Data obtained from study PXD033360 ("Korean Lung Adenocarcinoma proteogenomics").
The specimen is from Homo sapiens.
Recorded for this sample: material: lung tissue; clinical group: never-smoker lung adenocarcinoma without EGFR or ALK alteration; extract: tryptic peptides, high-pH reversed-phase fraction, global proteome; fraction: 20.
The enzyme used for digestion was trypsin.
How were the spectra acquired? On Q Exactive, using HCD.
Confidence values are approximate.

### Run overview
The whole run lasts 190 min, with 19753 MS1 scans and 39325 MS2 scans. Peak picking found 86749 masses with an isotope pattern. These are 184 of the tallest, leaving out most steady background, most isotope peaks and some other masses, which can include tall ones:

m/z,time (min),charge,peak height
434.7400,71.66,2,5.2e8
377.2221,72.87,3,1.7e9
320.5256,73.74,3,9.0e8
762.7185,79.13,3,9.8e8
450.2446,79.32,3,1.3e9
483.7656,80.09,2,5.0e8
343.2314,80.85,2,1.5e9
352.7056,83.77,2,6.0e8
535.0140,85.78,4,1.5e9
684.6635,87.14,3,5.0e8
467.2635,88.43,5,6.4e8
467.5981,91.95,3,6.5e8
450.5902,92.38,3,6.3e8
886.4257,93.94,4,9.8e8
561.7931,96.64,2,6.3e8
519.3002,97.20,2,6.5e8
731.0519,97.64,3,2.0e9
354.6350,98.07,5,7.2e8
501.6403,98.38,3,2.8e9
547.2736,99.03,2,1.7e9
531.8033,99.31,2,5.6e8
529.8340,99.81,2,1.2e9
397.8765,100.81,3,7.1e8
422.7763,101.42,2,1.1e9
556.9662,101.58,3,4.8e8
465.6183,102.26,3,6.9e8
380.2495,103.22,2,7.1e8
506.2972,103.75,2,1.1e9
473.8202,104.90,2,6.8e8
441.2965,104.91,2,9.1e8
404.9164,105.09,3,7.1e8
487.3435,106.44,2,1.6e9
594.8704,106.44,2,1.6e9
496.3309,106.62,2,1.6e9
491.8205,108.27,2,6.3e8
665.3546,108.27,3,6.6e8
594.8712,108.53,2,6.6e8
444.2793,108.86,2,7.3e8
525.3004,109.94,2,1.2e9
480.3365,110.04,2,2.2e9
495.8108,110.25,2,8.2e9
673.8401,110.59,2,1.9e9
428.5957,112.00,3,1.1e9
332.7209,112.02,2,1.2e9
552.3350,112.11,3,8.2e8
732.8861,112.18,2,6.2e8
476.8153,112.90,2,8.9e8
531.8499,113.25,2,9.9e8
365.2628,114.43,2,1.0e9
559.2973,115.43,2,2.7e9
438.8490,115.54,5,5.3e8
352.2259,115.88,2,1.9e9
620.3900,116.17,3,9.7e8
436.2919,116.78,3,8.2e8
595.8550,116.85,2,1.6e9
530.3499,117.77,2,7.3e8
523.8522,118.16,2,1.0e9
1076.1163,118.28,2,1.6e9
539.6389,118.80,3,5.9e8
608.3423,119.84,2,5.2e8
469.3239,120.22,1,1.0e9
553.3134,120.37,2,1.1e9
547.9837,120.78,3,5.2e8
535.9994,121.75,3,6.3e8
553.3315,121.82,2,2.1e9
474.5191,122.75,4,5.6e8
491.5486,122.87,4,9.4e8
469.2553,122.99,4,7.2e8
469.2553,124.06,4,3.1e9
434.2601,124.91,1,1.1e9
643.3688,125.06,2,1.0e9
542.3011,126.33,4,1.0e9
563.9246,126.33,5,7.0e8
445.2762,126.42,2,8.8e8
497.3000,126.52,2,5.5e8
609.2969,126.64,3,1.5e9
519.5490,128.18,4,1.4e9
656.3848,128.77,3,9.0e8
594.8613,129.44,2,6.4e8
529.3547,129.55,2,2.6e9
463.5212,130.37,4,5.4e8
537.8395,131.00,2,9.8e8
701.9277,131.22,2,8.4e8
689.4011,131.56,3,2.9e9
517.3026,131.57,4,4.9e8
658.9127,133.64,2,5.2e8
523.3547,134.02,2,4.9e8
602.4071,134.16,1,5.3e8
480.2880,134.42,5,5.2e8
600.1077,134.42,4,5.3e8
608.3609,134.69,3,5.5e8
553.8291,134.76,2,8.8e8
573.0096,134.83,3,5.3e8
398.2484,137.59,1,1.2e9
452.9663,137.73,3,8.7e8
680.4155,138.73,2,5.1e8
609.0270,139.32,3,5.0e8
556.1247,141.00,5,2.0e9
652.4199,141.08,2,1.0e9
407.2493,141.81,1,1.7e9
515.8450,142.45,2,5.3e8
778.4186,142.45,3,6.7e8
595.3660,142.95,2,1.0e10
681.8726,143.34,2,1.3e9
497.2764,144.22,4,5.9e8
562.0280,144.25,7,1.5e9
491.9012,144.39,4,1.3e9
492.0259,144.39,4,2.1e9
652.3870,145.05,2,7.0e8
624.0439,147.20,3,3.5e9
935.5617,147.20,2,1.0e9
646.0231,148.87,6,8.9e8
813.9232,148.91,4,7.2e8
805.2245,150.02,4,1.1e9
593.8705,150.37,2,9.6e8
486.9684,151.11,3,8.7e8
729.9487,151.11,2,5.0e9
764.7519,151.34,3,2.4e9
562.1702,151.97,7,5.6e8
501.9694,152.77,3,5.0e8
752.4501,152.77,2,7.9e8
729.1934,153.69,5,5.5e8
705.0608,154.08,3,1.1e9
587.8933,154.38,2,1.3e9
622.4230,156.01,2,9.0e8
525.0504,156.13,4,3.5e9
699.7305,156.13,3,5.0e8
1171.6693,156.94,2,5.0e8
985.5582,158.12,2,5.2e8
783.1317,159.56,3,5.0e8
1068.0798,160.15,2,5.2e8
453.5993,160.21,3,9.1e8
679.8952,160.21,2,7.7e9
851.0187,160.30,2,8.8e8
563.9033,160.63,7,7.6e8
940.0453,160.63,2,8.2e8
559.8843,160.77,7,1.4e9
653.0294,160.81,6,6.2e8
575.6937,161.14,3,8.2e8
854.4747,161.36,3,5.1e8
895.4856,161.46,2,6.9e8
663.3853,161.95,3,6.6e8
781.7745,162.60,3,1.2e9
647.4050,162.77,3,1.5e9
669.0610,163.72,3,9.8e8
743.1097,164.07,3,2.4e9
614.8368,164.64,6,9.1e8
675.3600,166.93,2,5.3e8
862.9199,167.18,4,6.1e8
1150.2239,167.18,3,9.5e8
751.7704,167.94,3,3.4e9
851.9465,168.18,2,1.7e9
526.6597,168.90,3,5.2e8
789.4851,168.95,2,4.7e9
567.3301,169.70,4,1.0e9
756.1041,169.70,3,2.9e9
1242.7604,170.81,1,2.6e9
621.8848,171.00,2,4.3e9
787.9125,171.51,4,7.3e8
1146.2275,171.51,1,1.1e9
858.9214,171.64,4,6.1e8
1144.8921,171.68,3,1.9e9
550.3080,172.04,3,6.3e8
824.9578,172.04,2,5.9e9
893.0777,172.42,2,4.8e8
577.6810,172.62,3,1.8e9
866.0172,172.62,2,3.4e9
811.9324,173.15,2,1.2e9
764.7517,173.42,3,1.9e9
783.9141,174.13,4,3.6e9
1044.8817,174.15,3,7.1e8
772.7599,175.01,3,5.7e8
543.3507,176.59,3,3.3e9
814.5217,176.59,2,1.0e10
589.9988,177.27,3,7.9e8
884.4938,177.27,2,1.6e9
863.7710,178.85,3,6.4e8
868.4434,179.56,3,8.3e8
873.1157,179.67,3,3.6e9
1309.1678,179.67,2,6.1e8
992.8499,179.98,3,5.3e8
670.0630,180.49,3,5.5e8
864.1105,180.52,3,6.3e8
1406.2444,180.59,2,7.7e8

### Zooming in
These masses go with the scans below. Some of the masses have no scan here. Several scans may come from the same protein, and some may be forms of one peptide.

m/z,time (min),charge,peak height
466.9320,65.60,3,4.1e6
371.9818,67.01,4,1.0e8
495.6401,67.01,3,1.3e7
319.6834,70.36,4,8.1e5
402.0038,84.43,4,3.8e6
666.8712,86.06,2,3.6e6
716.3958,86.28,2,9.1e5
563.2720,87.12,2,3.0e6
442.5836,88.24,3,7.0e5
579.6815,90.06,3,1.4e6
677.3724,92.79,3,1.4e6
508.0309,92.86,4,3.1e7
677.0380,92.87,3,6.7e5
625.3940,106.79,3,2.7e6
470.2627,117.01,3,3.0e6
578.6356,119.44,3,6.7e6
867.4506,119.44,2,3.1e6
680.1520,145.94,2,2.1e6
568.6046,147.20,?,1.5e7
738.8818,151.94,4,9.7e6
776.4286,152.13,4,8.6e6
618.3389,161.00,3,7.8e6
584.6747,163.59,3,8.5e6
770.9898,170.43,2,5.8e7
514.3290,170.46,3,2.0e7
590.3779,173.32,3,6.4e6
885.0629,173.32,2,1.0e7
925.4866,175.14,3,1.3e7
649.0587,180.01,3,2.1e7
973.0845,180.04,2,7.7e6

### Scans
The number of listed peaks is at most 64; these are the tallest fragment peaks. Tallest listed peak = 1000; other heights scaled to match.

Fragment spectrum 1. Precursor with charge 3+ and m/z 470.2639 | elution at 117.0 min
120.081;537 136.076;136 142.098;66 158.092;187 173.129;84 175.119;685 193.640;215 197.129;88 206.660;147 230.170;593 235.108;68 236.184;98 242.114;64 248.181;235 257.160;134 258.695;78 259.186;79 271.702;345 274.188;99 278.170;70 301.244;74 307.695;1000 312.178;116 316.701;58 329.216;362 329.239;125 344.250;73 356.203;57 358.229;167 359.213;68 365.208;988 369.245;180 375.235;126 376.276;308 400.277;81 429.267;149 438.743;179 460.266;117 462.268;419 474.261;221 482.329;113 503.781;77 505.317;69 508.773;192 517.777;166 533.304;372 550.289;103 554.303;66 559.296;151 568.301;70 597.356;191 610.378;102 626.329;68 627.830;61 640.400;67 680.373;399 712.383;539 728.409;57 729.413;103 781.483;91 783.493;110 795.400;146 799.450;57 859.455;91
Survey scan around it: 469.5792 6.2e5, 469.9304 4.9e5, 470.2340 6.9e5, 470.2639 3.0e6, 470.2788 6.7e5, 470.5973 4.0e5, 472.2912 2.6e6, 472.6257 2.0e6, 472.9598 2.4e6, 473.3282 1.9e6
Peptide call: [+229.1629]-RLN[+0.9840]DFASTVR, 0.98
Source protein: Cytochrome c oxidase subunit 5A, mitochondrial (COX5A, P20674)
Interpreted peaks: 120.081 [imm. F], 158.092 [y1-NH3], 175.119 [y1], 193.640 [b1²⁺], 230.170 [tag ion], 257.160 [y2-NH3], 274.188 [y2], 307.695 [b3²⁺], 356.203 [b4-H2O²⁺], 365.208 [b4²⁺], 375.235 [y3], 438.743 [b5²⁺], 462.268 [y4], 474.261 [b6²⁺], 482.329 [b2-NH3], 508.773 [b7-H2O²⁺], 517.777 [b7²⁺], 533.304 [y5], 559.296 [b8-H2O²⁺], 568.301 [b8²⁺], 597.356 [b3-NH3], 680.373 [y6], 712.383 [b4-NH3], 729.413 [b4], 795.400 [y7], 859.455 [b5-NH3]

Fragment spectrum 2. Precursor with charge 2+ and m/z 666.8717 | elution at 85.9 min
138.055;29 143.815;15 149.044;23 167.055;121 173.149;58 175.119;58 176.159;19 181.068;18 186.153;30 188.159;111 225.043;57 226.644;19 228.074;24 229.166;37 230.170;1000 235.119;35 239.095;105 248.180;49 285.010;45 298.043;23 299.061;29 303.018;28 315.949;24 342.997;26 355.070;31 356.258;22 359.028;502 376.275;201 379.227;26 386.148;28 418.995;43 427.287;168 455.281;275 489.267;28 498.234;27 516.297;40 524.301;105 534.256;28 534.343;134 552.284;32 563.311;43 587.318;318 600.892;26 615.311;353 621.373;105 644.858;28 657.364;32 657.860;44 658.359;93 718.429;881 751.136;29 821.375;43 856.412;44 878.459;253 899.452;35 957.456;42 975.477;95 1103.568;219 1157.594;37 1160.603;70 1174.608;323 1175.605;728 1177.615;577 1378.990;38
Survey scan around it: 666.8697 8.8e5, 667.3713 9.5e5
Peptide call: [+229.1629]-PQC[+57.0215]PSGTK[+229.1629], 0.99
Source protein: Collagen alpha-1(IV) chain (COL4A1, P02462)
Interpreted peaks: 230.170 [tag ion], 376.275 [y1], 386.148 [int QC[+57.0215]P], 427.287 [a2], 455.281 [b2], 534.343 [y3], 587.318 [a3], 615.311 [b3], 621.373 [y4], 657.860 [precursor-H2O²⁺], 658.359 [precursor-NH3²⁺], 718.429 [y5], 856.412 [b6], 878.459 [y6], 957.456 [b7]

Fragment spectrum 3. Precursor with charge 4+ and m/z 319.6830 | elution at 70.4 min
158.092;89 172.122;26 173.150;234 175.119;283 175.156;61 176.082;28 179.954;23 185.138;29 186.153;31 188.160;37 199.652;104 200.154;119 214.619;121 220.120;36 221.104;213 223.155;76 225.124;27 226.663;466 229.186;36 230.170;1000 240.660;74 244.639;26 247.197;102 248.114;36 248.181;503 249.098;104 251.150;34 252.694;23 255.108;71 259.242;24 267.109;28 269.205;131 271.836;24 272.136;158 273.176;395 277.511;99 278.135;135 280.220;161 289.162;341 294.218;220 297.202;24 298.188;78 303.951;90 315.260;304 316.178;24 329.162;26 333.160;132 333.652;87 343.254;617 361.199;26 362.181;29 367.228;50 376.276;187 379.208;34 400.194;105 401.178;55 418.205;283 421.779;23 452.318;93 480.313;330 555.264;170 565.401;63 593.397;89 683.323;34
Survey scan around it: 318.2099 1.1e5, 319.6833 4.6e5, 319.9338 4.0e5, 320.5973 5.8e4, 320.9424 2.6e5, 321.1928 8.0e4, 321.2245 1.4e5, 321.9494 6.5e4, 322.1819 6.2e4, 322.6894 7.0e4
Peptide call: [+229.1629]-LHLQHENR, 0.99
Source protein: Adenylate cyclase type 6 (ADCY6, O43306)
Interpreted peaks: 158.092 [y1-NH3], 175.119 [y1], 230.170 [tag ion], 240.660 [b2²⁺], 272.136 [y2-NH3], 278.135 [y4²⁺], 289.162 [y2], 297.202 [b3²⁺], 315.260 [a1], 333.160 [y5-H2O²⁺], 333.652 [y5-NH3²⁺], 343.254 [b1], 379.208 [int HLQ], 400.194 [y3-H2O], 401.178 [y3-NH3], 418.205 [y3], 452.318 [a2], 480.313 [b2], 555.264 [y4], 565.401 [a3], 593.397 [b3], 683.323 [y5]

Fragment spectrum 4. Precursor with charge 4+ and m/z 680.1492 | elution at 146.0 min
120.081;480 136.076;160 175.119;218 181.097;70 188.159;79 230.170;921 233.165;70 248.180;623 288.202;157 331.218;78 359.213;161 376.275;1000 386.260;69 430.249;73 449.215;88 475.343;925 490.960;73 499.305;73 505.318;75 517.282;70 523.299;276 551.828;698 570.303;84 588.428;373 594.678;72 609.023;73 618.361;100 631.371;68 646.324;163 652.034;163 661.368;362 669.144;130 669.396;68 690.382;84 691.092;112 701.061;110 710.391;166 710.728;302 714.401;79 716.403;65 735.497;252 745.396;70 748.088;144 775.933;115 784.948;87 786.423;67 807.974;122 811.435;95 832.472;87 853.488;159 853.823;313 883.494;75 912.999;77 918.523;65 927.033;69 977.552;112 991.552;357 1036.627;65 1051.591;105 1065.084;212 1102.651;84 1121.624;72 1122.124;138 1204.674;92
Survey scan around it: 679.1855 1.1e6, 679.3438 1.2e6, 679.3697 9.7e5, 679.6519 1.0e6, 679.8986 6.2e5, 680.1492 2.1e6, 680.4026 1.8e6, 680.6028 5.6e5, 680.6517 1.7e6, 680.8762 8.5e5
Peptide call: [+229.1629]-EASEVK[+229.1629]PPRDITAEFLVK[+229.1629] picked at isotope +1, 0.99
Source protein: Lysine-specific histone demethylase 1A (KDM1A, O60341)
Interpreted peaks: 120.081 [imm. F], 230.170 [tag ion], 331.218 [a1], 359.213 [b1], 376.275 [y1], 430.249 [b2], 475.343 [y2], 517.282 [b3], 523.299 [b10³⁺], 551.828 [b6²⁺], 588.428 [y3], 594.678 [b12³⁺], 618.361 [b13³⁺], 646.324 [b4], 661.368 [b14³⁺], 691.092 [y14³⁺], 710.391 [b15³⁺], 710.728 [b15³⁺ M+1], 735.497 [y4], 745.396 [b5], 748.088 [b16³⁺], 775.933 [b10-NH3²⁺], 807.974 [y12²⁺], 832.472 [b11-NH3²⁺], 918.523 [b13-NH3²⁺], 927.033 [b13²⁺], 991.552 [b14²⁺], 1036.627 [y7], 1065.084 [b15²⁺], 1102.651 [b6], 1121.624 [b16²⁺], 1122.124 [b16²⁺ M+1]

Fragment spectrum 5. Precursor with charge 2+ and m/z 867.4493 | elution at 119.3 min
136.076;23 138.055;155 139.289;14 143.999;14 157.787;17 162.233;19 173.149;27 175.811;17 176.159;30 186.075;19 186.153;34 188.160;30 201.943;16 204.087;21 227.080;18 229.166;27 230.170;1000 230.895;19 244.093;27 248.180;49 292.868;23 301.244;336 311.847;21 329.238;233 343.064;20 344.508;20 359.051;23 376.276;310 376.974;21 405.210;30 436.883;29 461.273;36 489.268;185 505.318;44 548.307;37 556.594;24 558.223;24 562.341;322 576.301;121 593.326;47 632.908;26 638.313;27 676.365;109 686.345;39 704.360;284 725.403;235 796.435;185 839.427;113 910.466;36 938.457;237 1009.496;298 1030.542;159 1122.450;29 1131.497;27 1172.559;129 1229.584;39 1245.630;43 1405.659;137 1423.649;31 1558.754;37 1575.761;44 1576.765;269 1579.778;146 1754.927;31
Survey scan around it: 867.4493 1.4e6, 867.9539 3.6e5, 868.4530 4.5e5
Peptide call: [+229.1629]-VC[+57.0215]SQYAAYGEK[+229.1629], 0.99
Source protein: Vitamin D-binding protein (GC, P02774)
Interpreted peaks: 136.076 [imm. Y], 230.170 [tag ion], 301.244 [a1], 329.238 [b1], 376.276 [y1], 461.273 [a2], 489.268 [b2], 505.318 [y2], 548.307 [a3], 562.341 [y3], 576.301 [b3], 676.365 [a4], 686.345 [b4-H2O], 704.360 [b4], 725.403 [y4], 796.435 [y5], 910.466 [a6], 938.457 [b6], 1009.496 [b7], 1030.542 [y7], 1172.559 [b8], 1229.584 [b9], 1245.630 [y9], 1405.659 [y10]

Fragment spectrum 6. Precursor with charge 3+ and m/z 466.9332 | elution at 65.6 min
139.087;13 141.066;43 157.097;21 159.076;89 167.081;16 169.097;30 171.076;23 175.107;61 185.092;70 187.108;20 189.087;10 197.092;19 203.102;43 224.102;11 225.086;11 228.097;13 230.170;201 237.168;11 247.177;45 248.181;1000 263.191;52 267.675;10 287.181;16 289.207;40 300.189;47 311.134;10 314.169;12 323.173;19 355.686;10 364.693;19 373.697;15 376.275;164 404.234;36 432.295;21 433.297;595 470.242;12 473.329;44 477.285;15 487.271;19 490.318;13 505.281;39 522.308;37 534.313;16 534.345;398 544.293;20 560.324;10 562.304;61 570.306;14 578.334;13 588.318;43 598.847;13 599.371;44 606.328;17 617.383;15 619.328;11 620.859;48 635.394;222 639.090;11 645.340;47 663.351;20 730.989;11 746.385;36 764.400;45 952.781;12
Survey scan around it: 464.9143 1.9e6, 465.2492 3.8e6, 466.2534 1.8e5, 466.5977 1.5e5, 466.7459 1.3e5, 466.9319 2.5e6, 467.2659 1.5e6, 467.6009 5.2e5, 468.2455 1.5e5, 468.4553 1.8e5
Peptide call: [+229.1629]-GTSSTTTTGK[+229.1629], 0.99
Source protein: Plasminogen (PLG, P00747)
Interpreted peaks: 230.170 [tag ion], 267.675 [y3²⁺], 376.275 [y1], 433.297 [y2], 534.345 [y3], 544.293 [b4-H2O], 562.304 [b4], 617.383 [y4-H2O], 635.394 [y4], 645.340 [b5-H2O], 663.351 [b5], 746.385 [b6-H2O], 764.400 [b6]

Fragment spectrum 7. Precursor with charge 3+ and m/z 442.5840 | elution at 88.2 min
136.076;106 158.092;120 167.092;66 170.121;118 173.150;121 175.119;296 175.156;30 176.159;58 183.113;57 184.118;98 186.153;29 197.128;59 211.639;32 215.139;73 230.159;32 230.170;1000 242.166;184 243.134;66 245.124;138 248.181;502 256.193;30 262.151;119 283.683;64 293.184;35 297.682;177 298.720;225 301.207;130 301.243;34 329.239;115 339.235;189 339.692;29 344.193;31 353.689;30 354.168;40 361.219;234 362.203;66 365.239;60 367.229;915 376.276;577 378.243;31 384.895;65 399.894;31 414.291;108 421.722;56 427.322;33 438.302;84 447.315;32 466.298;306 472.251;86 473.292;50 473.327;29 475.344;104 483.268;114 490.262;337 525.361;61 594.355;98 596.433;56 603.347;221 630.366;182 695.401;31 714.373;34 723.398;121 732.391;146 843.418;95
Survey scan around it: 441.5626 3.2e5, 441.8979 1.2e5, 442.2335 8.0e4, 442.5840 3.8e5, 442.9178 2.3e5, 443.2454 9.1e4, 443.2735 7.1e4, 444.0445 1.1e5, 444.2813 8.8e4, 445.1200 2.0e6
Peptide call: [+229.1629]-HVQEIEVSR, 0.99
Source protein: Plasminogen (PLG, P00747) (or a close relative)
Interpreted peaks: 158.092 [y1-NH3], 175.119 [y1], 184.118 [b1²⁺], 215.139 [int EI-CO], 230.170 [tag ion], 243.134 [int EI], 245.124 [y2-NH3], 262.151 [y2], 297.682 [b3²⁺], 339.235 [a1], 344.193 [y3-NH3], 353.689 [b4-NH3²⁺], 361.219 [y3], 362.203 [b4²⁺], 367.229 [b1], 421.722 [y7-H2O²⁺], 438.302 [a2], 466.298 [b2], 472.251 [y4-H2O], 483.268 [b6²⁺], 490.262 [y4], 594.355 [b3], 603.347 [y5], 695.401 [a4], 714.373 [y6-H2O], 723.398 [b4], 732.391 [y6], 843.418 [y7-NH3]

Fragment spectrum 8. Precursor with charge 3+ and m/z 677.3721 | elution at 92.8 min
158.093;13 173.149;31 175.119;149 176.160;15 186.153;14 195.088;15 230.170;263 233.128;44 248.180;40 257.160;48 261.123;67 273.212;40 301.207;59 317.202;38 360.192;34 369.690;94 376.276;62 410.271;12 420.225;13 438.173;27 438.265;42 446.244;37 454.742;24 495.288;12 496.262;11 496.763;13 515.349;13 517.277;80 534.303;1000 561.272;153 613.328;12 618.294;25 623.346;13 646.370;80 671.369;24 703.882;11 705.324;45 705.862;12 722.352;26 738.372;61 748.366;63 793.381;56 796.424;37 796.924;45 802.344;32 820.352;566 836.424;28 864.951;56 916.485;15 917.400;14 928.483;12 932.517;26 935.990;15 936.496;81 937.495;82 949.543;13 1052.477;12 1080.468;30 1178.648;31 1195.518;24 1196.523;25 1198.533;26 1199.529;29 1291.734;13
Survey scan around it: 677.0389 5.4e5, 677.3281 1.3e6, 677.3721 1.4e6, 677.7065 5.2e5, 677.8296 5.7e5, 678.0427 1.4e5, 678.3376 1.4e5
Peptide call: [+229.1629]-AHGQDLGTAGSC[+57.0215]LRK[+229.1629] picked at isotope +1, 0.99
Source protein: Collagen alpha-1(IV) chain (COL4A1, P02462)
Interpreted peaks: 230.170 [tag ion], 273.212 [a1], 301.207 [b1], 369.690 [b5²⁺], 376.276 [y1], 410.271 [a2], 438.265 [b2], 454.742 [b7²⁺], 495.288 [b3], 496.262 [b8-H2O²⁺], 496.763 [b8-H2O²⁺ M+1], 515.349 [y2-NH3], 623.346 [b4], 646.370 [y10²⁺], 703.882 [y11²⁺], 738.372 [b5], 796.424 [y13²⁺], 796.924 [y13²⁺ M+1], 864.951 [y14²⁺], 932.517 [y6-NH3], 949.543 [y6], 1178.648 [y9], 1291.734 [y10]

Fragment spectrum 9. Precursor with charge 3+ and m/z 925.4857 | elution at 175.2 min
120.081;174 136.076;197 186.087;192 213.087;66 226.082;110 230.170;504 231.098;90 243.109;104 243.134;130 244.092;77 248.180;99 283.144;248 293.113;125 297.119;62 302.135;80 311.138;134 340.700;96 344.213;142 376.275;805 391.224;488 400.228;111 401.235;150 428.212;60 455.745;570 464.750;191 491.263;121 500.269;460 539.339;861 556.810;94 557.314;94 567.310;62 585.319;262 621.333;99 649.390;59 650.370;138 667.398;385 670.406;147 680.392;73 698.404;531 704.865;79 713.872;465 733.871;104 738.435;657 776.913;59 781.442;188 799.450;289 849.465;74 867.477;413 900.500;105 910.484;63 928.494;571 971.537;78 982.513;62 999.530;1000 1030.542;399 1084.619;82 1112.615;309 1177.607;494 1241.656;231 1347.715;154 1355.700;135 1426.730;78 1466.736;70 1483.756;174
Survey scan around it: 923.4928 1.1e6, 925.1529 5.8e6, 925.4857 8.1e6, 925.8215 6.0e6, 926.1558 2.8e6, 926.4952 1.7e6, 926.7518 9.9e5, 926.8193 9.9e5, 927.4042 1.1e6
Peptide call: [+229.1629]-NGPSLTEALENAGIFYEAQYK[+229.1629] picked at isotope +1, 0.99
Source protein: Regulation of nuclear pre-mRNA domain-containing protein 2 (RPRD2, Q5VT52)
Interpreted peaks: 120.081 [imm. F], 136.076 [imm. Y], 186.087 [int NA], 213.087 [int TE-H2O], 226.082 [int EN-H2O], 230.170 [tag ion], 231.098 [int TE], 243.109 [int NAG], 243.134 [int LE], 244.092 [int EN], 283.144 [int FY-CO], 293.113 [int YE], 302.135 [int TEA], 311.138 [int FY], 344.213 [b1], 376.275 [y1], 401.235 [b2], 428.212 [int ALEN], 539.339 [y2], 567.310 [b4-H2O], 585.319 [b4], 649.390 [y3-H2O], 650.370 [y3-NH3], 667.398 [y3], 670.406 [a5], 680.392 [b5-H2O], 698.404 [b5], 738.435 [y4], 781.442 [b6-H2O], 799.450 [b6], 849.465 [y5-H2O], 867.477 [y5], 900.500 [a7], 910.484 [b7-H2O], 928.494 [b7], 971.537 [a8], 982.513 [b8-NH3], 999.530 [b8], 1030.542 [y6], 1084.619 [a9], 1112.615 [b9], 1177.607 [y7], 1241.656 [b10], 1347.715 [y9], 1355.700 [b11], 1426.730 [b12], 1466.736 [b13-NH3], 1483.756 [b13]

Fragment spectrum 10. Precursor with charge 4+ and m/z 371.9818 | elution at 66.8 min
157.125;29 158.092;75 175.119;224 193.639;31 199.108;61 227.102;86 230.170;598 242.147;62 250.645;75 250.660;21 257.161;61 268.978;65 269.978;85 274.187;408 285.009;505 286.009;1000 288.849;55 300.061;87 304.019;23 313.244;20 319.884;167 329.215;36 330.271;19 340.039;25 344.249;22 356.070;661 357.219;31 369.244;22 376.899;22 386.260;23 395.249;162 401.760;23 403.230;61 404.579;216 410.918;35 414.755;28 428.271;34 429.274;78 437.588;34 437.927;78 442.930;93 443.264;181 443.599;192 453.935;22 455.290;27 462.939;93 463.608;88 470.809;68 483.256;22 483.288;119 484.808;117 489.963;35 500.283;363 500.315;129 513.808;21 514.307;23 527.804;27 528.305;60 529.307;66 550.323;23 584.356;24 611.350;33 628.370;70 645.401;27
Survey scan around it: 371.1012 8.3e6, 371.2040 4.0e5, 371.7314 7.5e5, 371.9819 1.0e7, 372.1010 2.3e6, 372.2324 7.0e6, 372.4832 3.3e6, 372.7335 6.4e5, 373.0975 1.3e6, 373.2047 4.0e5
Peptide call: [+229.1629]-RNQK[+229.1629]PEVR, 0.99
Source protein: Large ribosomal subunit protein eL24 (RPL24, P83731)
Interpreted peaks: 158.092 [y1-NH3], 175.119 [y1], 193.639 [b1²⁺], 230.170 [tag ion], 242.147 [b2-NH3²⁺], 250.645 [y4²⁺], 250.660 [b2²⁺], 257.161 [y2-NH3], 274.187 [y2], 329.215 [b4³⁺], 403.230 [y3], 404.579 [b6³⁺], 429.274 [y5²⁺], 483.256 [y4-NH3], 483.288 [b2-NH3], 484.808 [b4-NH3²⁺], 500.283 [y4], 500.315 [b2], 550.323 [y7²⁺], 584.356 [int K[+229.1629]PE], 611.350 [b3-NH3], 628.370 [b3]

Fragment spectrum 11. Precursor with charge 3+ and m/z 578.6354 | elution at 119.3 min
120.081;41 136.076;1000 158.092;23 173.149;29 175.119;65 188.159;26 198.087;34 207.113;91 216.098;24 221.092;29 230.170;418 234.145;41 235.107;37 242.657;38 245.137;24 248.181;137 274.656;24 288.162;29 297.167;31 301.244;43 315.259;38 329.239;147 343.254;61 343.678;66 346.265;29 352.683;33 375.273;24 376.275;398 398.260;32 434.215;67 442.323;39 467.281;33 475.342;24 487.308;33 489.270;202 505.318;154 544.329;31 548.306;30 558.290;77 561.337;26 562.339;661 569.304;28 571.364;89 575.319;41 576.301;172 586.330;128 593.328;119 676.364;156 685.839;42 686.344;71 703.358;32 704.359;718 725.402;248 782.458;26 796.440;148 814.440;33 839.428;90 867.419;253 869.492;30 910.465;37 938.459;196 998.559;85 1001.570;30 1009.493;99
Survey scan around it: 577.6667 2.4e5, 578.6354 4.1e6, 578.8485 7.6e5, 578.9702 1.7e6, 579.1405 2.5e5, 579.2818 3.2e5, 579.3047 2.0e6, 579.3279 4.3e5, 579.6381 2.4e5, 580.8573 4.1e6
Same neutral mass as scan 5, in a different charge state and at about the same time. The peaks in common include that scan's b4, b6, b7, y1, y2, y3, y4 and y5.
Peptide call: [+229.1629]-VC[+57.0215]SQYAAYGEK[+229.1629], 0.99
Source protein: Vitamin D-binding protein (GC, P02774)
Interpreted peaks: 136.076 [imm. Y], 198.087 [int SQ-H2O], 207.113 [int YA-CO], 216.098 [int SQ], 221.092 [int YG], 230.170 [tag ion], 235.107 [int YA], 301.244 [a1], 329.239 [b1], 376.275 [y1], 487.308 [y2-H2O], 489.270 [b2], 505.318 [y2], 544.329 [y3-H2O], 548.306 [a3], 558.290 [b3-H2O], 562.339 [y3], 576.301 [b3], 676.364 [a4], 686.344 [b4-H2O], 704.359 [b4], 725.402 [y4], 796.440 [y5], 839.428 [a5], 867.419 [b5], 910.465 [a6], 938.459 [b6], 1009.493 [b7]

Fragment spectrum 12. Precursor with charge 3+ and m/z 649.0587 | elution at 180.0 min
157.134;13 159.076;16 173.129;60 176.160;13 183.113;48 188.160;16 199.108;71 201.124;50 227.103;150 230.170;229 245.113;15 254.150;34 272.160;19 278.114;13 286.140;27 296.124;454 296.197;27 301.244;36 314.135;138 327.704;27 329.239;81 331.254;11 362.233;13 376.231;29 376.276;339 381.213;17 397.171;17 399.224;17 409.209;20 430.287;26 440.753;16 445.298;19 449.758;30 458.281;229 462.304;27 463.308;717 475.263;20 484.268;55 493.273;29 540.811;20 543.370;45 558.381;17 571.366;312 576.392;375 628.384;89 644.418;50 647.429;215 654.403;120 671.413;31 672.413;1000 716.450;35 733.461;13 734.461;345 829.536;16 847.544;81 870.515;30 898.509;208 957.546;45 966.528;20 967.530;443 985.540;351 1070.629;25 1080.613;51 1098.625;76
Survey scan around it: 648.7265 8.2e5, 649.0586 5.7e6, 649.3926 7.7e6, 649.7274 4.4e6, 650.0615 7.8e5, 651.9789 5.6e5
Peptide call: [+229.1629]-VEITPESILSALSK[+229.1629], 0.99
Source protein: Regulation of nuclear pre-mRNA domain-containing protein 2 (RPRD2, Q5VT52)
Interpreted peaks: 159.076 [int SA], 173.129 [int SI-CO], 183.113 [int SI-H2O], 199.108 [int TP], 201.124 [int SI], 227.103 [int PE], 230.170 [tag ion], 254.150 [int LSA-H2O], 272.160 [int LSA], 296.124 [int PES-H2O], 301.244 [a1], 314.135 [int PES], 329.239 [b1], 376.276 [y1], 430.287 [a2], 445.298 [y2-H2O], 458.281 [b2], 463.308 [y2], 543.370 [a3], 558.381 [y3-H2O], 571.366 [b3], 576.392 [y3], 644.418 [a4], 647.429 [y4], 654.403 [b4-H2O], 672.413 [b4], 716.450 [y5-H2O], 734.461 [y5], 829.536 [y6-H2O], 847.544 [y6], 870.515 [a6], 898.509 [b6], 957.546 [a7], 967.530 [b7-H2O], 985.540 [b7], 1070.629 [a8], 1080.613 [b8-H2O], 1098.625 [b8]

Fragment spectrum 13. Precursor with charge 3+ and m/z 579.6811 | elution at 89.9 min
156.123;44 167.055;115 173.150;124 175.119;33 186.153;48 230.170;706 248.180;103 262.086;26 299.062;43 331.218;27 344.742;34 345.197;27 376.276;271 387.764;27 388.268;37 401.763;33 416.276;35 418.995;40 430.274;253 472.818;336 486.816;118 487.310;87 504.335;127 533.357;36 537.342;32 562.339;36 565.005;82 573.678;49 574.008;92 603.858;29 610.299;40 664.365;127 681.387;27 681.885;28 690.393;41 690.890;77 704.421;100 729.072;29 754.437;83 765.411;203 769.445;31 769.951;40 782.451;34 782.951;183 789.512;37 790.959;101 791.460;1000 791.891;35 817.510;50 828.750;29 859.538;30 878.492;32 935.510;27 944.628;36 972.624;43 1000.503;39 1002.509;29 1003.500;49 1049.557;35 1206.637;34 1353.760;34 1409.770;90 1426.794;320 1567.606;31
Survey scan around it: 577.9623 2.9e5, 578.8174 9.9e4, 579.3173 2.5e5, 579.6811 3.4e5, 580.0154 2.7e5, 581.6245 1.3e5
Peptide call: [+229.1629]-TK[+229.1629]NGITC[+57.0215]QK[+229.1629], 0.99
Source protein: Plasminogen (PLG, P00747)
Interpreted peaks: 230.170 [tag ion], 331.218 [b1], 344.742 [b2²⁺], 376.276 [y1], 401.763 [b3²⁺], 430.274 [b4²⁺], 486.816 [b5²⁺], 487.310 [y2-NH3], 504.335 [y2], 537.342 [b6²⁺], 573.678 [precursor-H2O³⁺], 574.008 [precursor-NH3³⁺], 664.365 [y3], 681.387 [b8²⁺], 681.885 [b8²⁺ M+1], 765.411 [y4], 859.538 [b4], 878.492 [y5], 935.510 [y6], 944.628 [a5], 972.624 [b5], 1049.557 [y7]

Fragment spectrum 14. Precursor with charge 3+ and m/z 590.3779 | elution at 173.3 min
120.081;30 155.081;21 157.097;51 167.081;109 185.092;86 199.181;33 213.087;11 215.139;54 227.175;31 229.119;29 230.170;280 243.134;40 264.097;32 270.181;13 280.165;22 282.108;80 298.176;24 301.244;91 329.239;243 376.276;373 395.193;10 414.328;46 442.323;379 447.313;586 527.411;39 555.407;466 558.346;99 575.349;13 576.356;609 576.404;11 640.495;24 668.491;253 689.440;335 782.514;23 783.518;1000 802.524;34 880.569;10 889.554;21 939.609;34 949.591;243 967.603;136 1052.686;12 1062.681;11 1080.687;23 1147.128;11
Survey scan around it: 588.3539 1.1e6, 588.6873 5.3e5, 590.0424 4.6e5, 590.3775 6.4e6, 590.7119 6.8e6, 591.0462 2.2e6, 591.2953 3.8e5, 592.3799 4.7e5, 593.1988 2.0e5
Peptide call: [+229.1629]-VILLDPSIIEAK[+229.1629], 0.99
Source protein: Sperm-associated antigen 1 (SPAG1, Q07617)
Interpreted peaks: 157.097 [int PS-CO], 167.081 [int PS-H2O], 185.092 [int PS], 199.181 [int IL-CO], 213.087 [int DP], 215.139 [int IE-CO], 227.175 [int IL], 229.119 [int LD], 230.170 [tag ion], 243.134 [int IE], 280.165 [y3-NH3²⁺], 298.176 [int PSI], 301.244 [a1], 329.239 [b1], 376.276 [y1], 414.328 [a2], 442.323 [b2], 447.313 [y2], 527.411 [a3], 555.407 [b3], 558.346 [y3-H2O], 576.356 [y3], 640.495 [a4], 668.491 [b4], 689.440 [y4], 783.518 [b5], 802.524 [y5], 880.569 [b6], 889.554 [y6], 939.609 [a7], 949.591 [b7-H2O], 967.603 [b7], 1052.686 [a8], 1062.681 [b8-H2O], 1080.687 [b8]

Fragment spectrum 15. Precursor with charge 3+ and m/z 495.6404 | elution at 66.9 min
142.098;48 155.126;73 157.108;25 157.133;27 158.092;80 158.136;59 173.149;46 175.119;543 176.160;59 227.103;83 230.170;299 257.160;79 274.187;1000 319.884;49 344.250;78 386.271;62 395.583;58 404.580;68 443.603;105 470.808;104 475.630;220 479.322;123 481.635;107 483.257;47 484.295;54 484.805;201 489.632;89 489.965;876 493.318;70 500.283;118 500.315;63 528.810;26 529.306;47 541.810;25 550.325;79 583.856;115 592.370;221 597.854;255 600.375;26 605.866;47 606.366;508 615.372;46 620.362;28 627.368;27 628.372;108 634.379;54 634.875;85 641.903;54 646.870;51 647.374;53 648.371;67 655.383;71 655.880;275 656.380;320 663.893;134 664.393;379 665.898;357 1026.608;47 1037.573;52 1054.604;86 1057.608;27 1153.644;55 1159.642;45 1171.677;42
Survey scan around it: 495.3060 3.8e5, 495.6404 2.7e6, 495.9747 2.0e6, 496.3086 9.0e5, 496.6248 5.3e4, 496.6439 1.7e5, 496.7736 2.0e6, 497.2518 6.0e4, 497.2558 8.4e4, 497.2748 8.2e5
Same neutral mass as scan 10, at another charge and at about the same time. Shared peaks include that scan's b2, b3, y1, y2, y4 and y7²⁺.
Peptide call: [+229.1629]-RNQK[+229.1629]PEVR, 0.99
Source protein: Large ribosomal subunit protein eL24 (RPL24, P83731)
Interpreted peaks: 157.108 [y1-H2O], 158.092 [y1-NH3], 175.119 [y1], 227.103 [int PE], 230.170 [tag ion], 257.160 [y2-NH3], 274.187 [y2], 386.271 [b1], 483.257 [y4-NH3], 484.295 [y6-H2O²⁺], 484.805 [b4-NH3²⁺], 489.632 [precursor-H2O³⁺], 489.965 [precursor-NH3³⁺], 493.318 [b4²⁺], 500.283 [y4], 500.315 [b2], 541.810 [y7-NH3²⁺], 550.325 [y7²⁺], 597.854 [b6-NH3²⁺], 600.375 [a3], 606.366 [b6²⁺], 628.372 [b3]

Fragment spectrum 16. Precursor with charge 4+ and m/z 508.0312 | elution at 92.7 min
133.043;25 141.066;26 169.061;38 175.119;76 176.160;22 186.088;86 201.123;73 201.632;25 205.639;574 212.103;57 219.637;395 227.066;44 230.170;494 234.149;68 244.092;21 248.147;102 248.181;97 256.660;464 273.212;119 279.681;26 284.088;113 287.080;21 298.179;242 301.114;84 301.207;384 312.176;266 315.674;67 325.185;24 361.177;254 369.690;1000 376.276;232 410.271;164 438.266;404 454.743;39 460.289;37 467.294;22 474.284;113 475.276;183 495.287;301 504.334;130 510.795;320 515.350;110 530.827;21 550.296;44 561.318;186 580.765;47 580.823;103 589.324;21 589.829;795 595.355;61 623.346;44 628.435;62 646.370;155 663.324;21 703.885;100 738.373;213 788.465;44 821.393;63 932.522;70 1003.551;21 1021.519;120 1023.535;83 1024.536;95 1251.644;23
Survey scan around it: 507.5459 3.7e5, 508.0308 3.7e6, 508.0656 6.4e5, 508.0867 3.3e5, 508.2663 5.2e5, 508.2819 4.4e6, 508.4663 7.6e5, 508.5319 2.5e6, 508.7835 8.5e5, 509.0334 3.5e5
Peptide call: [+229.1629]-AHGQDLGTAGSC[+57.0215]LRK[+229.1629], 0.99
Source protein: Collagen alpha-1(IV) chain (COL4A1, P02462)
Interpreted peaks: 133.043 [imm. C(cam)], 186.088 [int GQ], 219.637 [b2²⁺], 230.170 [tag ion], 244.092 [int QD], 248.147 [b3²⁺], 273.212 [a1], 298.179 [y5³⁺], 301.114 [int GQD], 301.207 [b1], 312.176 [b4²⁺], 361.177 [b5-NH3²⁺], 369.690 [b5²⁺], 376.276 [y1], 410.271 [a2], 438.266 [b2], 454.743 [b7²⁺], 467.294 [a3], 475.276 [y6²⁺], 495.287 [b3], 510.795 [y7²⁺], 515.350 [y2-NH3], 561.318 [y8²⁺], 580.823 [y9-H2O²⁺], 589.829 [y9²⁺], 595.355 [a4], 623.346 [b4], 628.435 [y3-NH3], 646.370 [y10²⁺], 703.885 [y11²⁺], 738.373 [b5], 788.465 [y4-NH3], 932.522 [y6-NH3], 1003.551 [y7-NH3]

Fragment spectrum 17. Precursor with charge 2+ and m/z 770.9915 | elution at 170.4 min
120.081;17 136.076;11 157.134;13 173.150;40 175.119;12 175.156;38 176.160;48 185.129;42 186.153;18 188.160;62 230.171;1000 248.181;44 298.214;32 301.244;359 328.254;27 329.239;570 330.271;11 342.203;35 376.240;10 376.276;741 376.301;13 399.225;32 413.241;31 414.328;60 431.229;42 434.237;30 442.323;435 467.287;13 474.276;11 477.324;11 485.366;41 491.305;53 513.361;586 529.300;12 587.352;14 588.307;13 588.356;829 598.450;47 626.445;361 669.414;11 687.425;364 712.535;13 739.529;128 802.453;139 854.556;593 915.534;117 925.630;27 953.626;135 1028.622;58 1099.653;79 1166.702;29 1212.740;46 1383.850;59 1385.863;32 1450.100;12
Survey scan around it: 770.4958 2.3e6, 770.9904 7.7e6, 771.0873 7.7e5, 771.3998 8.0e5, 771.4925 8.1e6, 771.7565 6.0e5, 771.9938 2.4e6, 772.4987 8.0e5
Peptide call: [+229.1629]-VLALLDVPDK[+229.1629], 0.99
Source protein: Golgi-resident adenosine 3',5'-bisphosphate 3'-phosphatase (BPNT2, Q9NX62)
Interpreted peaks: 157.134 [int LA-CO], 185.129 [int LA], 230.171 [tag ion], 298.214 [int LAL], 301.244 [a1], 329.239 [b1], 342.203 [int LLD], 376.276 [y1], 413.241 [int ALLD], 414.328 [a2], 442.323 [b2], 474.276 [y2-NH3], 485.366 [a3], 491.305 [y2], 513.361 [b3], 588.356 [y3], 598.450 [a4], 626.445 [b4], 669.414 [y4-H2O], 687.425 [y4], 739.529 [b5], 802.453 [y5], 854.556 [b6], 915.534 [y6], 925.630 [a7], 953.626 [b7], 1028.622 [y7], 1099.653 [y8], 1212.740 [y9]

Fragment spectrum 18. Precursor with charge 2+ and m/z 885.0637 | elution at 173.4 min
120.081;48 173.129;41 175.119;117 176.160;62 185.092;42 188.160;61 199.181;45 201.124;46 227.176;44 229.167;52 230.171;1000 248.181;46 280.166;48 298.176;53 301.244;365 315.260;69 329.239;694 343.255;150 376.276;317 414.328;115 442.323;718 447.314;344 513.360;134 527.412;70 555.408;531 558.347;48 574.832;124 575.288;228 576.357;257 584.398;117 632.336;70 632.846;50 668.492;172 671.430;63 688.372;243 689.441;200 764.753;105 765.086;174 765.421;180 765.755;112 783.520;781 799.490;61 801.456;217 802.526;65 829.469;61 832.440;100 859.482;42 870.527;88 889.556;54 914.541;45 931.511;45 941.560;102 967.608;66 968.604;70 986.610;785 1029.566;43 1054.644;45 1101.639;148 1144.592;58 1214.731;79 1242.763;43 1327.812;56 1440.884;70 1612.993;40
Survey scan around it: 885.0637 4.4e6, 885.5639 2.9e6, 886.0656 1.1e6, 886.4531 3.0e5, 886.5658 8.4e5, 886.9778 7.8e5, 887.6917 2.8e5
The same neutral mass as scan 14, at another charge and at about the same time. Recurring here: that scan's b5, b7, y1, y2, y3, y4, y5 and y6.
Peptide call: [+229.1629]-VILLDPSIIEAK[+229.1629], 0.99
Source protein: Sperm-associated antigen 1 (SPAG1, Q07617)
Interpreted peaks: 173.129 [int SI-CO], 185.092 [int PS], 199.181 [int IL-CO], 201.124 [int SI], 227.176 [int IL], 230.171 [tag ion], 280.166 [int PSI-H2O], 298.176 [int PSI], 301.244 [a1], 329.239 [b1], 376.276 [y1], 414.328 [a2], 442.323 [b2], 447.314 [y2], 527.412 [a3], 555.408 [b3], 558.347 [y3-H2O], 576.357 [y3], 668.492 [b4], 671.430 [y4-H2O], 689.441 [y4], 783.520 [b5], 802.526 [y5], 889.556 [y6], 967.608 [b7], 968.604 [y7-H2O], 986.610 [y7], 1101.639 [y8], 1214.731 [y9], 1327.812 [y10], 1440.884 [y11]

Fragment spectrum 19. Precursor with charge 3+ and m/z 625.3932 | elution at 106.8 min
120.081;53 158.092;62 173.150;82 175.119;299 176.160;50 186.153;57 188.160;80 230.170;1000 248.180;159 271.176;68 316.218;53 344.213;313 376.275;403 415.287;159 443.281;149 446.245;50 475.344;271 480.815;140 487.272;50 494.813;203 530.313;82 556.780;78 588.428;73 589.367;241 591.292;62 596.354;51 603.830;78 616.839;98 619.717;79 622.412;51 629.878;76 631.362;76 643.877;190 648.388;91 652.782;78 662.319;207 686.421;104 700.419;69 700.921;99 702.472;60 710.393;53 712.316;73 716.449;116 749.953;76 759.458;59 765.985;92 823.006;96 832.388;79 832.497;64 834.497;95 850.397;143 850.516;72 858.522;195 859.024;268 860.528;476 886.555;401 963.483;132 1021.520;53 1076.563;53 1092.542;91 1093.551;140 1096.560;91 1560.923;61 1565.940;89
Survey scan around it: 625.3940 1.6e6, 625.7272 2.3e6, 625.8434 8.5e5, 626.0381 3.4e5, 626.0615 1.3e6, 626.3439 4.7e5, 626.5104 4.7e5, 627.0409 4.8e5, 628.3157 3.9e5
Peptide call: [+229.1629]-NVSTK[+229.1629]PSNIVK[+229.1629], 0.99
Source protein: E3 ubiquitin-protein ligase RBBP6 (RBBP6, Q7Z6E9)
Interpreted peaks: 230.170 [tag ion], 316.218 [a1], 344.213 [b1], 376.275 [y1], 415.287 [a2], 443.281 [b2], 475.344 [y2], 494.813 [b5²⁺], 530.313 [b3], 588.428 [y3], 619.717 [precursor-NH3³⁺], 622.412 [y7²⁺], 631.362 [b4], 643.877 [b8²⁺], 700.419 [b9²⁺], 700.921 [b9²⁺ M+1], 702.472 [y4], 716.449 [y9²⁺], 749.953 [b10²⁺], 765.985 [y10²⁺], 886.555 [y6]
Further peaks fit a co-eluting peptide: [+229.1629]-SETDTSLIR [z=2] - 175.119 [y1], 446.245 [b2], 589.367 [y5], 662.319 [b4], 850.397 [b6], 963.483 [b7], 1076.563 [b8]

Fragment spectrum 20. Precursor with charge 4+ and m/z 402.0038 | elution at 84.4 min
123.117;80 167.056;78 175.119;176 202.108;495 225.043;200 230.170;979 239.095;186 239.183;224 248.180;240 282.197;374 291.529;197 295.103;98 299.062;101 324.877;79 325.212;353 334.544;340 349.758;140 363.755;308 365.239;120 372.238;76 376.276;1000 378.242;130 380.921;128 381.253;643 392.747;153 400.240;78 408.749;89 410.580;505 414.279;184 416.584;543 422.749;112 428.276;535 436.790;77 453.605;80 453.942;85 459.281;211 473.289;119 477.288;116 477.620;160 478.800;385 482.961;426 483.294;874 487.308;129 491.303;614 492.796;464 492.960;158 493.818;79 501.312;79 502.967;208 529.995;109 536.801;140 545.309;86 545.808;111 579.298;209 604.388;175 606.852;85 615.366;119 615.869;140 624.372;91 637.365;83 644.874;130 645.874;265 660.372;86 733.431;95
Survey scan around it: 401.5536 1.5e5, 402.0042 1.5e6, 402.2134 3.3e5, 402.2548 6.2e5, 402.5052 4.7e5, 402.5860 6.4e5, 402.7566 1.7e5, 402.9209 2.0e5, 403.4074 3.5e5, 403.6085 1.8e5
Peptide call: [+229.1629]-RK[+229.1629]EELDK[+229.1629], 0.90
Source protein: Calpain-8 (CAPN8, A6NHC0)
Interpreted peaks: 230.170 [tag ion], 291.529 [b3³⁺], 334.544 [b4³⁺], 363.755 [b2-NH3²⁺], 372.238 [b5³⁺], 376.276 [y1], 410.580 [b6³⁺], 428.276 [b3-NH3²⁺], 436.790 [b3²⁺], 473.289 [y2-H2O], 491.303 [y2], 492.796 [b4-NH3²⁺], 501.312 [b4²⁺], 604.388 [y3], 606.852 [b6-NH3²⁺], 615.366 [b6²⁺], 615.869 [b6²⁺ M+1], 733.431 [y4]

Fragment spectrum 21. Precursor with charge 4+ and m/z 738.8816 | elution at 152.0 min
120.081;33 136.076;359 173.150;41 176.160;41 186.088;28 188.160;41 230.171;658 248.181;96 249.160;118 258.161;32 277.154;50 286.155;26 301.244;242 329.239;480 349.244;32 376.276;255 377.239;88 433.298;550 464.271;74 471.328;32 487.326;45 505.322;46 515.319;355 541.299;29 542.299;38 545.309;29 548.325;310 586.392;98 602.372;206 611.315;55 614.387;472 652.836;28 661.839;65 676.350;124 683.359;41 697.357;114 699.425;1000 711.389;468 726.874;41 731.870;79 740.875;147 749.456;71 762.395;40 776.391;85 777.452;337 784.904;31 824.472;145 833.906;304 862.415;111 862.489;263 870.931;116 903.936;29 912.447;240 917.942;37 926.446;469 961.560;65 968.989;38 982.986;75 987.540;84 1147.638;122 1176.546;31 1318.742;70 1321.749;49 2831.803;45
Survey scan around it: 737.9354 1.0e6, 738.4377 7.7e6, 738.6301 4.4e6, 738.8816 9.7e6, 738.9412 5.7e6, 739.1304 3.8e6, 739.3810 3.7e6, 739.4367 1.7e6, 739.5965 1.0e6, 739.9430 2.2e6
Peptide call: [+229.1629]-FSPDGNRFATASADGQIYIYDGK[+229.1629] picked at isotope +1, 0.99
Source protein: WD repeat-containing protein 1 (WDR1, O75083)
Interpreted peaks: 120.081 [imm. F], 136.076 [imm. Y], 186.088 [int GQ], 230.171 [tag ion], 249.160 [int IY-CO], 277.154 [int IY], 349.244 [a1], 376.276 [y1], 377.239 [b1], 433.298 [y2], 464.271 [b2], 542.299 [y7-NH3²⁺], 548.325 [y3], 611.315 [b9²⁺], 652.836 [b10-H2O²⁺], 661.839 [b10²⁺], 676.350 [b4], 697.357 [b11²⁺], 711.389 [y4], 731.870 [b12-H2O²⁺], 740.875 [b12²⁺], 776.391 [b13²⁺], 824.472 [y5], 833.906 [b14²⁺], 862.415 [b15²⁺], 926.446 [b16²⁺], 982.986 [b17²⁺], 987.540 [y6]

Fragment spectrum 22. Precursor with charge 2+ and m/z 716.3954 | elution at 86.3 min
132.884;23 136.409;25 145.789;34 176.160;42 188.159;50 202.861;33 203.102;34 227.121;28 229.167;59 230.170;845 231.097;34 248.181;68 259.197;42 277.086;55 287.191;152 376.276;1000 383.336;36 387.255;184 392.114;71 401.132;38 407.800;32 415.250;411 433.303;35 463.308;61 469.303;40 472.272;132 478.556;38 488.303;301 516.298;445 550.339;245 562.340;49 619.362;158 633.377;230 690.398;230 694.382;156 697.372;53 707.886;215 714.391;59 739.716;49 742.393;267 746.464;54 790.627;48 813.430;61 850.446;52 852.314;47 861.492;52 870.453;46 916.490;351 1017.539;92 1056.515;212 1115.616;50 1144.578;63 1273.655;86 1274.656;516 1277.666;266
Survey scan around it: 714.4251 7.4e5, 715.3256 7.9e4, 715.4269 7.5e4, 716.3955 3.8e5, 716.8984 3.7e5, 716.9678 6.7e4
Peptide call: [+229.1629]-GQTPEAGADK[+229.1629], 0.99
Source protein: Sperm-associated antigen 1 (SPAG1, Q07617)
Interpreted peaks: 230.170 [tag ion], 259.197 [a1], 287.191 [b1], 376.276 [y1], 387.255 [a2], 415.250 [b2], 488.303 [a3], 516.298 [b3], 562.340 [y3], 619.362 [y4], 690.398 [y5], 707.886 [precursor-NH3²⁺], 742.393 [b5], 813.430 [b6], 870.453 [b7], 916.490 [y7], 1017.539 [y8], 1056.515 [b9]

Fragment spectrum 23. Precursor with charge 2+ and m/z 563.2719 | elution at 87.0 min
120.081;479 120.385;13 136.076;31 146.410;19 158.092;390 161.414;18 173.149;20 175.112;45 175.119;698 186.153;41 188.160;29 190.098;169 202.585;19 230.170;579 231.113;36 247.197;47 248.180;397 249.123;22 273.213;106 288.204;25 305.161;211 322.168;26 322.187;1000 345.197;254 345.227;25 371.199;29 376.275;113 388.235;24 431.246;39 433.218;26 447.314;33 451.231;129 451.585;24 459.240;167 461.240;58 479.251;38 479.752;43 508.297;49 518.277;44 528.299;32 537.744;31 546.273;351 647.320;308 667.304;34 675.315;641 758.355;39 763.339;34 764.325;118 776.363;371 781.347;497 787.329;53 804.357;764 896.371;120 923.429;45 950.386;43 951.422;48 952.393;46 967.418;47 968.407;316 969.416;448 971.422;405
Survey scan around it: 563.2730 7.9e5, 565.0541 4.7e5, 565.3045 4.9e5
Peptide call: [+229.1629]-DNSEEFR, 0.99
Source protein: Ataxin-2-like protein (ATXN2L, Q8WWM7)
Interpreted peaks: 120.081 [imm. F], 158.092 [y1-NH3], 175.119 [y1], 230.170 [tag ion], 305.161 [y2-NH3], 322.187 [y2], 345.197 [b1], 431.246 [a2], 433.218 [y3-H2O], 451.231 [y3], 459.240 [b2], 518.277 [a3], 546.273 [b3], 647.320 [a4], 667.304 [y5], 675.315 [b4], 763.339 [y6-H2O], 764.325 [y6-NH3], 776.363 [a5], 781.347 [y6], 787.329 [b5-NH3], 804.357 [b5], 923.429 [a6], 951.422 [b6]

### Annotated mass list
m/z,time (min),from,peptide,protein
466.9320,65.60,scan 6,[+229.1629]-GTSSTTTTGK[+229.1629],PLG
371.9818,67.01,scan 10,[+229.1629]-RNQK[+229.1629]PEVR,RPL24
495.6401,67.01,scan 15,[+229.1629]-RNQK[+229.1629]PEVR,RPL24
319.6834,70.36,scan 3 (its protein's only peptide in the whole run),[+229.1629]-LHLQHENR,ADCY6 (rests on one peptide)
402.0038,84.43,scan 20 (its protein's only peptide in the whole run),[+229.1629]-RK[+229.1629]EELDK[+229.1629],CAPN8 (rests on one peptide)
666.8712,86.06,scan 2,[+229.1629]-PQC[+57.0215]PSGTK[+229.1629],COL4A1
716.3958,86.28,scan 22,[+229.1629]-GQTPEAGADK[+229.1629],SPAG1
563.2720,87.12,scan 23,[+229.1629]-DNSEEFR,ATXN2L
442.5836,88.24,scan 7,[+229.1629]-HVQEIEVSR,PLG (or a close relative)
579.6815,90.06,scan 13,[+229.1629]-TK[+229.1629]NGITC[+57.0215]QK[+229.1629],PLG
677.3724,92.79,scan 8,[+229.1629]-AHGQDLGTAGSC[+57.0215]LRK[+229.1629] picked at isotope +1,COL4A1
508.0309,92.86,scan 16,[+229.1629]-AHGQDLGTAGSC[+57.0215]LRK[+229.1629],COL4A1
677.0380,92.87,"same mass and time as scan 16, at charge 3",[+229.1629]-AHGQDLGTAGSC[+57.0215]LRK[+229.1629],COL4A1
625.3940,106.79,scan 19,[+229.1629]-NVSTK[+229.1629]PSNIVK[+229.1629],RBBP6
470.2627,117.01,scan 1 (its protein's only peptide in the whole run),[+229.1629]-RLN[+0.9840]DFASTVR,COX5A (rests on one peptide)
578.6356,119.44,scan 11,[+229.1629]-VC[+57.0215]SQYAAYGEK[+229.1629],GC
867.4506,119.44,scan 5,[+229.1629]-VC[+57.0215]SQYAAYGEK[+229.1629],GC
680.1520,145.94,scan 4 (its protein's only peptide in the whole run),[+229.1629]-EASEVK[+229.1629]PPRDITAEFLVK[+229.1629] picked at isotope +1,KDM1A (rests on one peptide)
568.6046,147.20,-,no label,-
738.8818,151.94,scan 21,[+229.1629]-FSPDGNRFATASADGQIYIYDGK[+229.1629] picked at isotope +1,WDR1
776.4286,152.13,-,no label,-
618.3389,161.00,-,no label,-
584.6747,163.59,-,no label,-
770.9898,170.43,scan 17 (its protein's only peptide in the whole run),[+229.1629]-VLALLDVPDK[+229.1629],BPNT2 (rests on one peptide)
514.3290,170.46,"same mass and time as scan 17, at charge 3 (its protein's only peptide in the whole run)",[+229.1629]-VLALLDVPDK[+229.1629],BPNT2 (rests on one peptide)
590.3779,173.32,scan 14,[+229.1629]-VILLDPSIIEAK[+229.1629],SPAG1
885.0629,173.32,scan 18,[+229.1629]-VILLDPSIIEAK[+229.1629],SPAG1
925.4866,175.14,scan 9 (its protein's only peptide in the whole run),[+229.1629]-NGPSLTEALENAGIFYEAQYK[+229.1629] picked at isotope +1,RPRD2 (rests on one peptide)
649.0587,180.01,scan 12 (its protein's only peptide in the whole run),[+229.1629]-VEITPESILSALSK[+229.1629],RPRD2 (rests on one peptide)
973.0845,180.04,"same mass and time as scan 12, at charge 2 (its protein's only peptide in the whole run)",[+229.1629]-VEITPESILSALSK[+229.1629],RPRD2 (rests on one peptide)

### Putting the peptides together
- Scans 2, 8 and 16: 2 peptides of Collagen alpha-1(IV) chain (COL4A1, P02462). These scans cover residues 1458-1465 and 1482-1496 of its 1669 residues.
- Scans 6, 7 and 13: 3 peptides of Plasminogen (PLG, P00747). These scans cover residues 118-126, 387-396 and 648-656 of its 810 residues. 1 of the peptides could also come from a close relative.
- Scans 9 and 12: 2 peptides of Regulation of nuclear pre-mRNA domain-containing protein 2 (RPRD2, Q5VT52). These scans cover residues 263-283 and 514-527 of its 1461 residues.
- Scans 14, 18 and 22: 2 peptides of Sperm-associated antigen 1 (SPAG1, Q07617). These scans cover residues 407-416 and 717-728 of its 926 residues.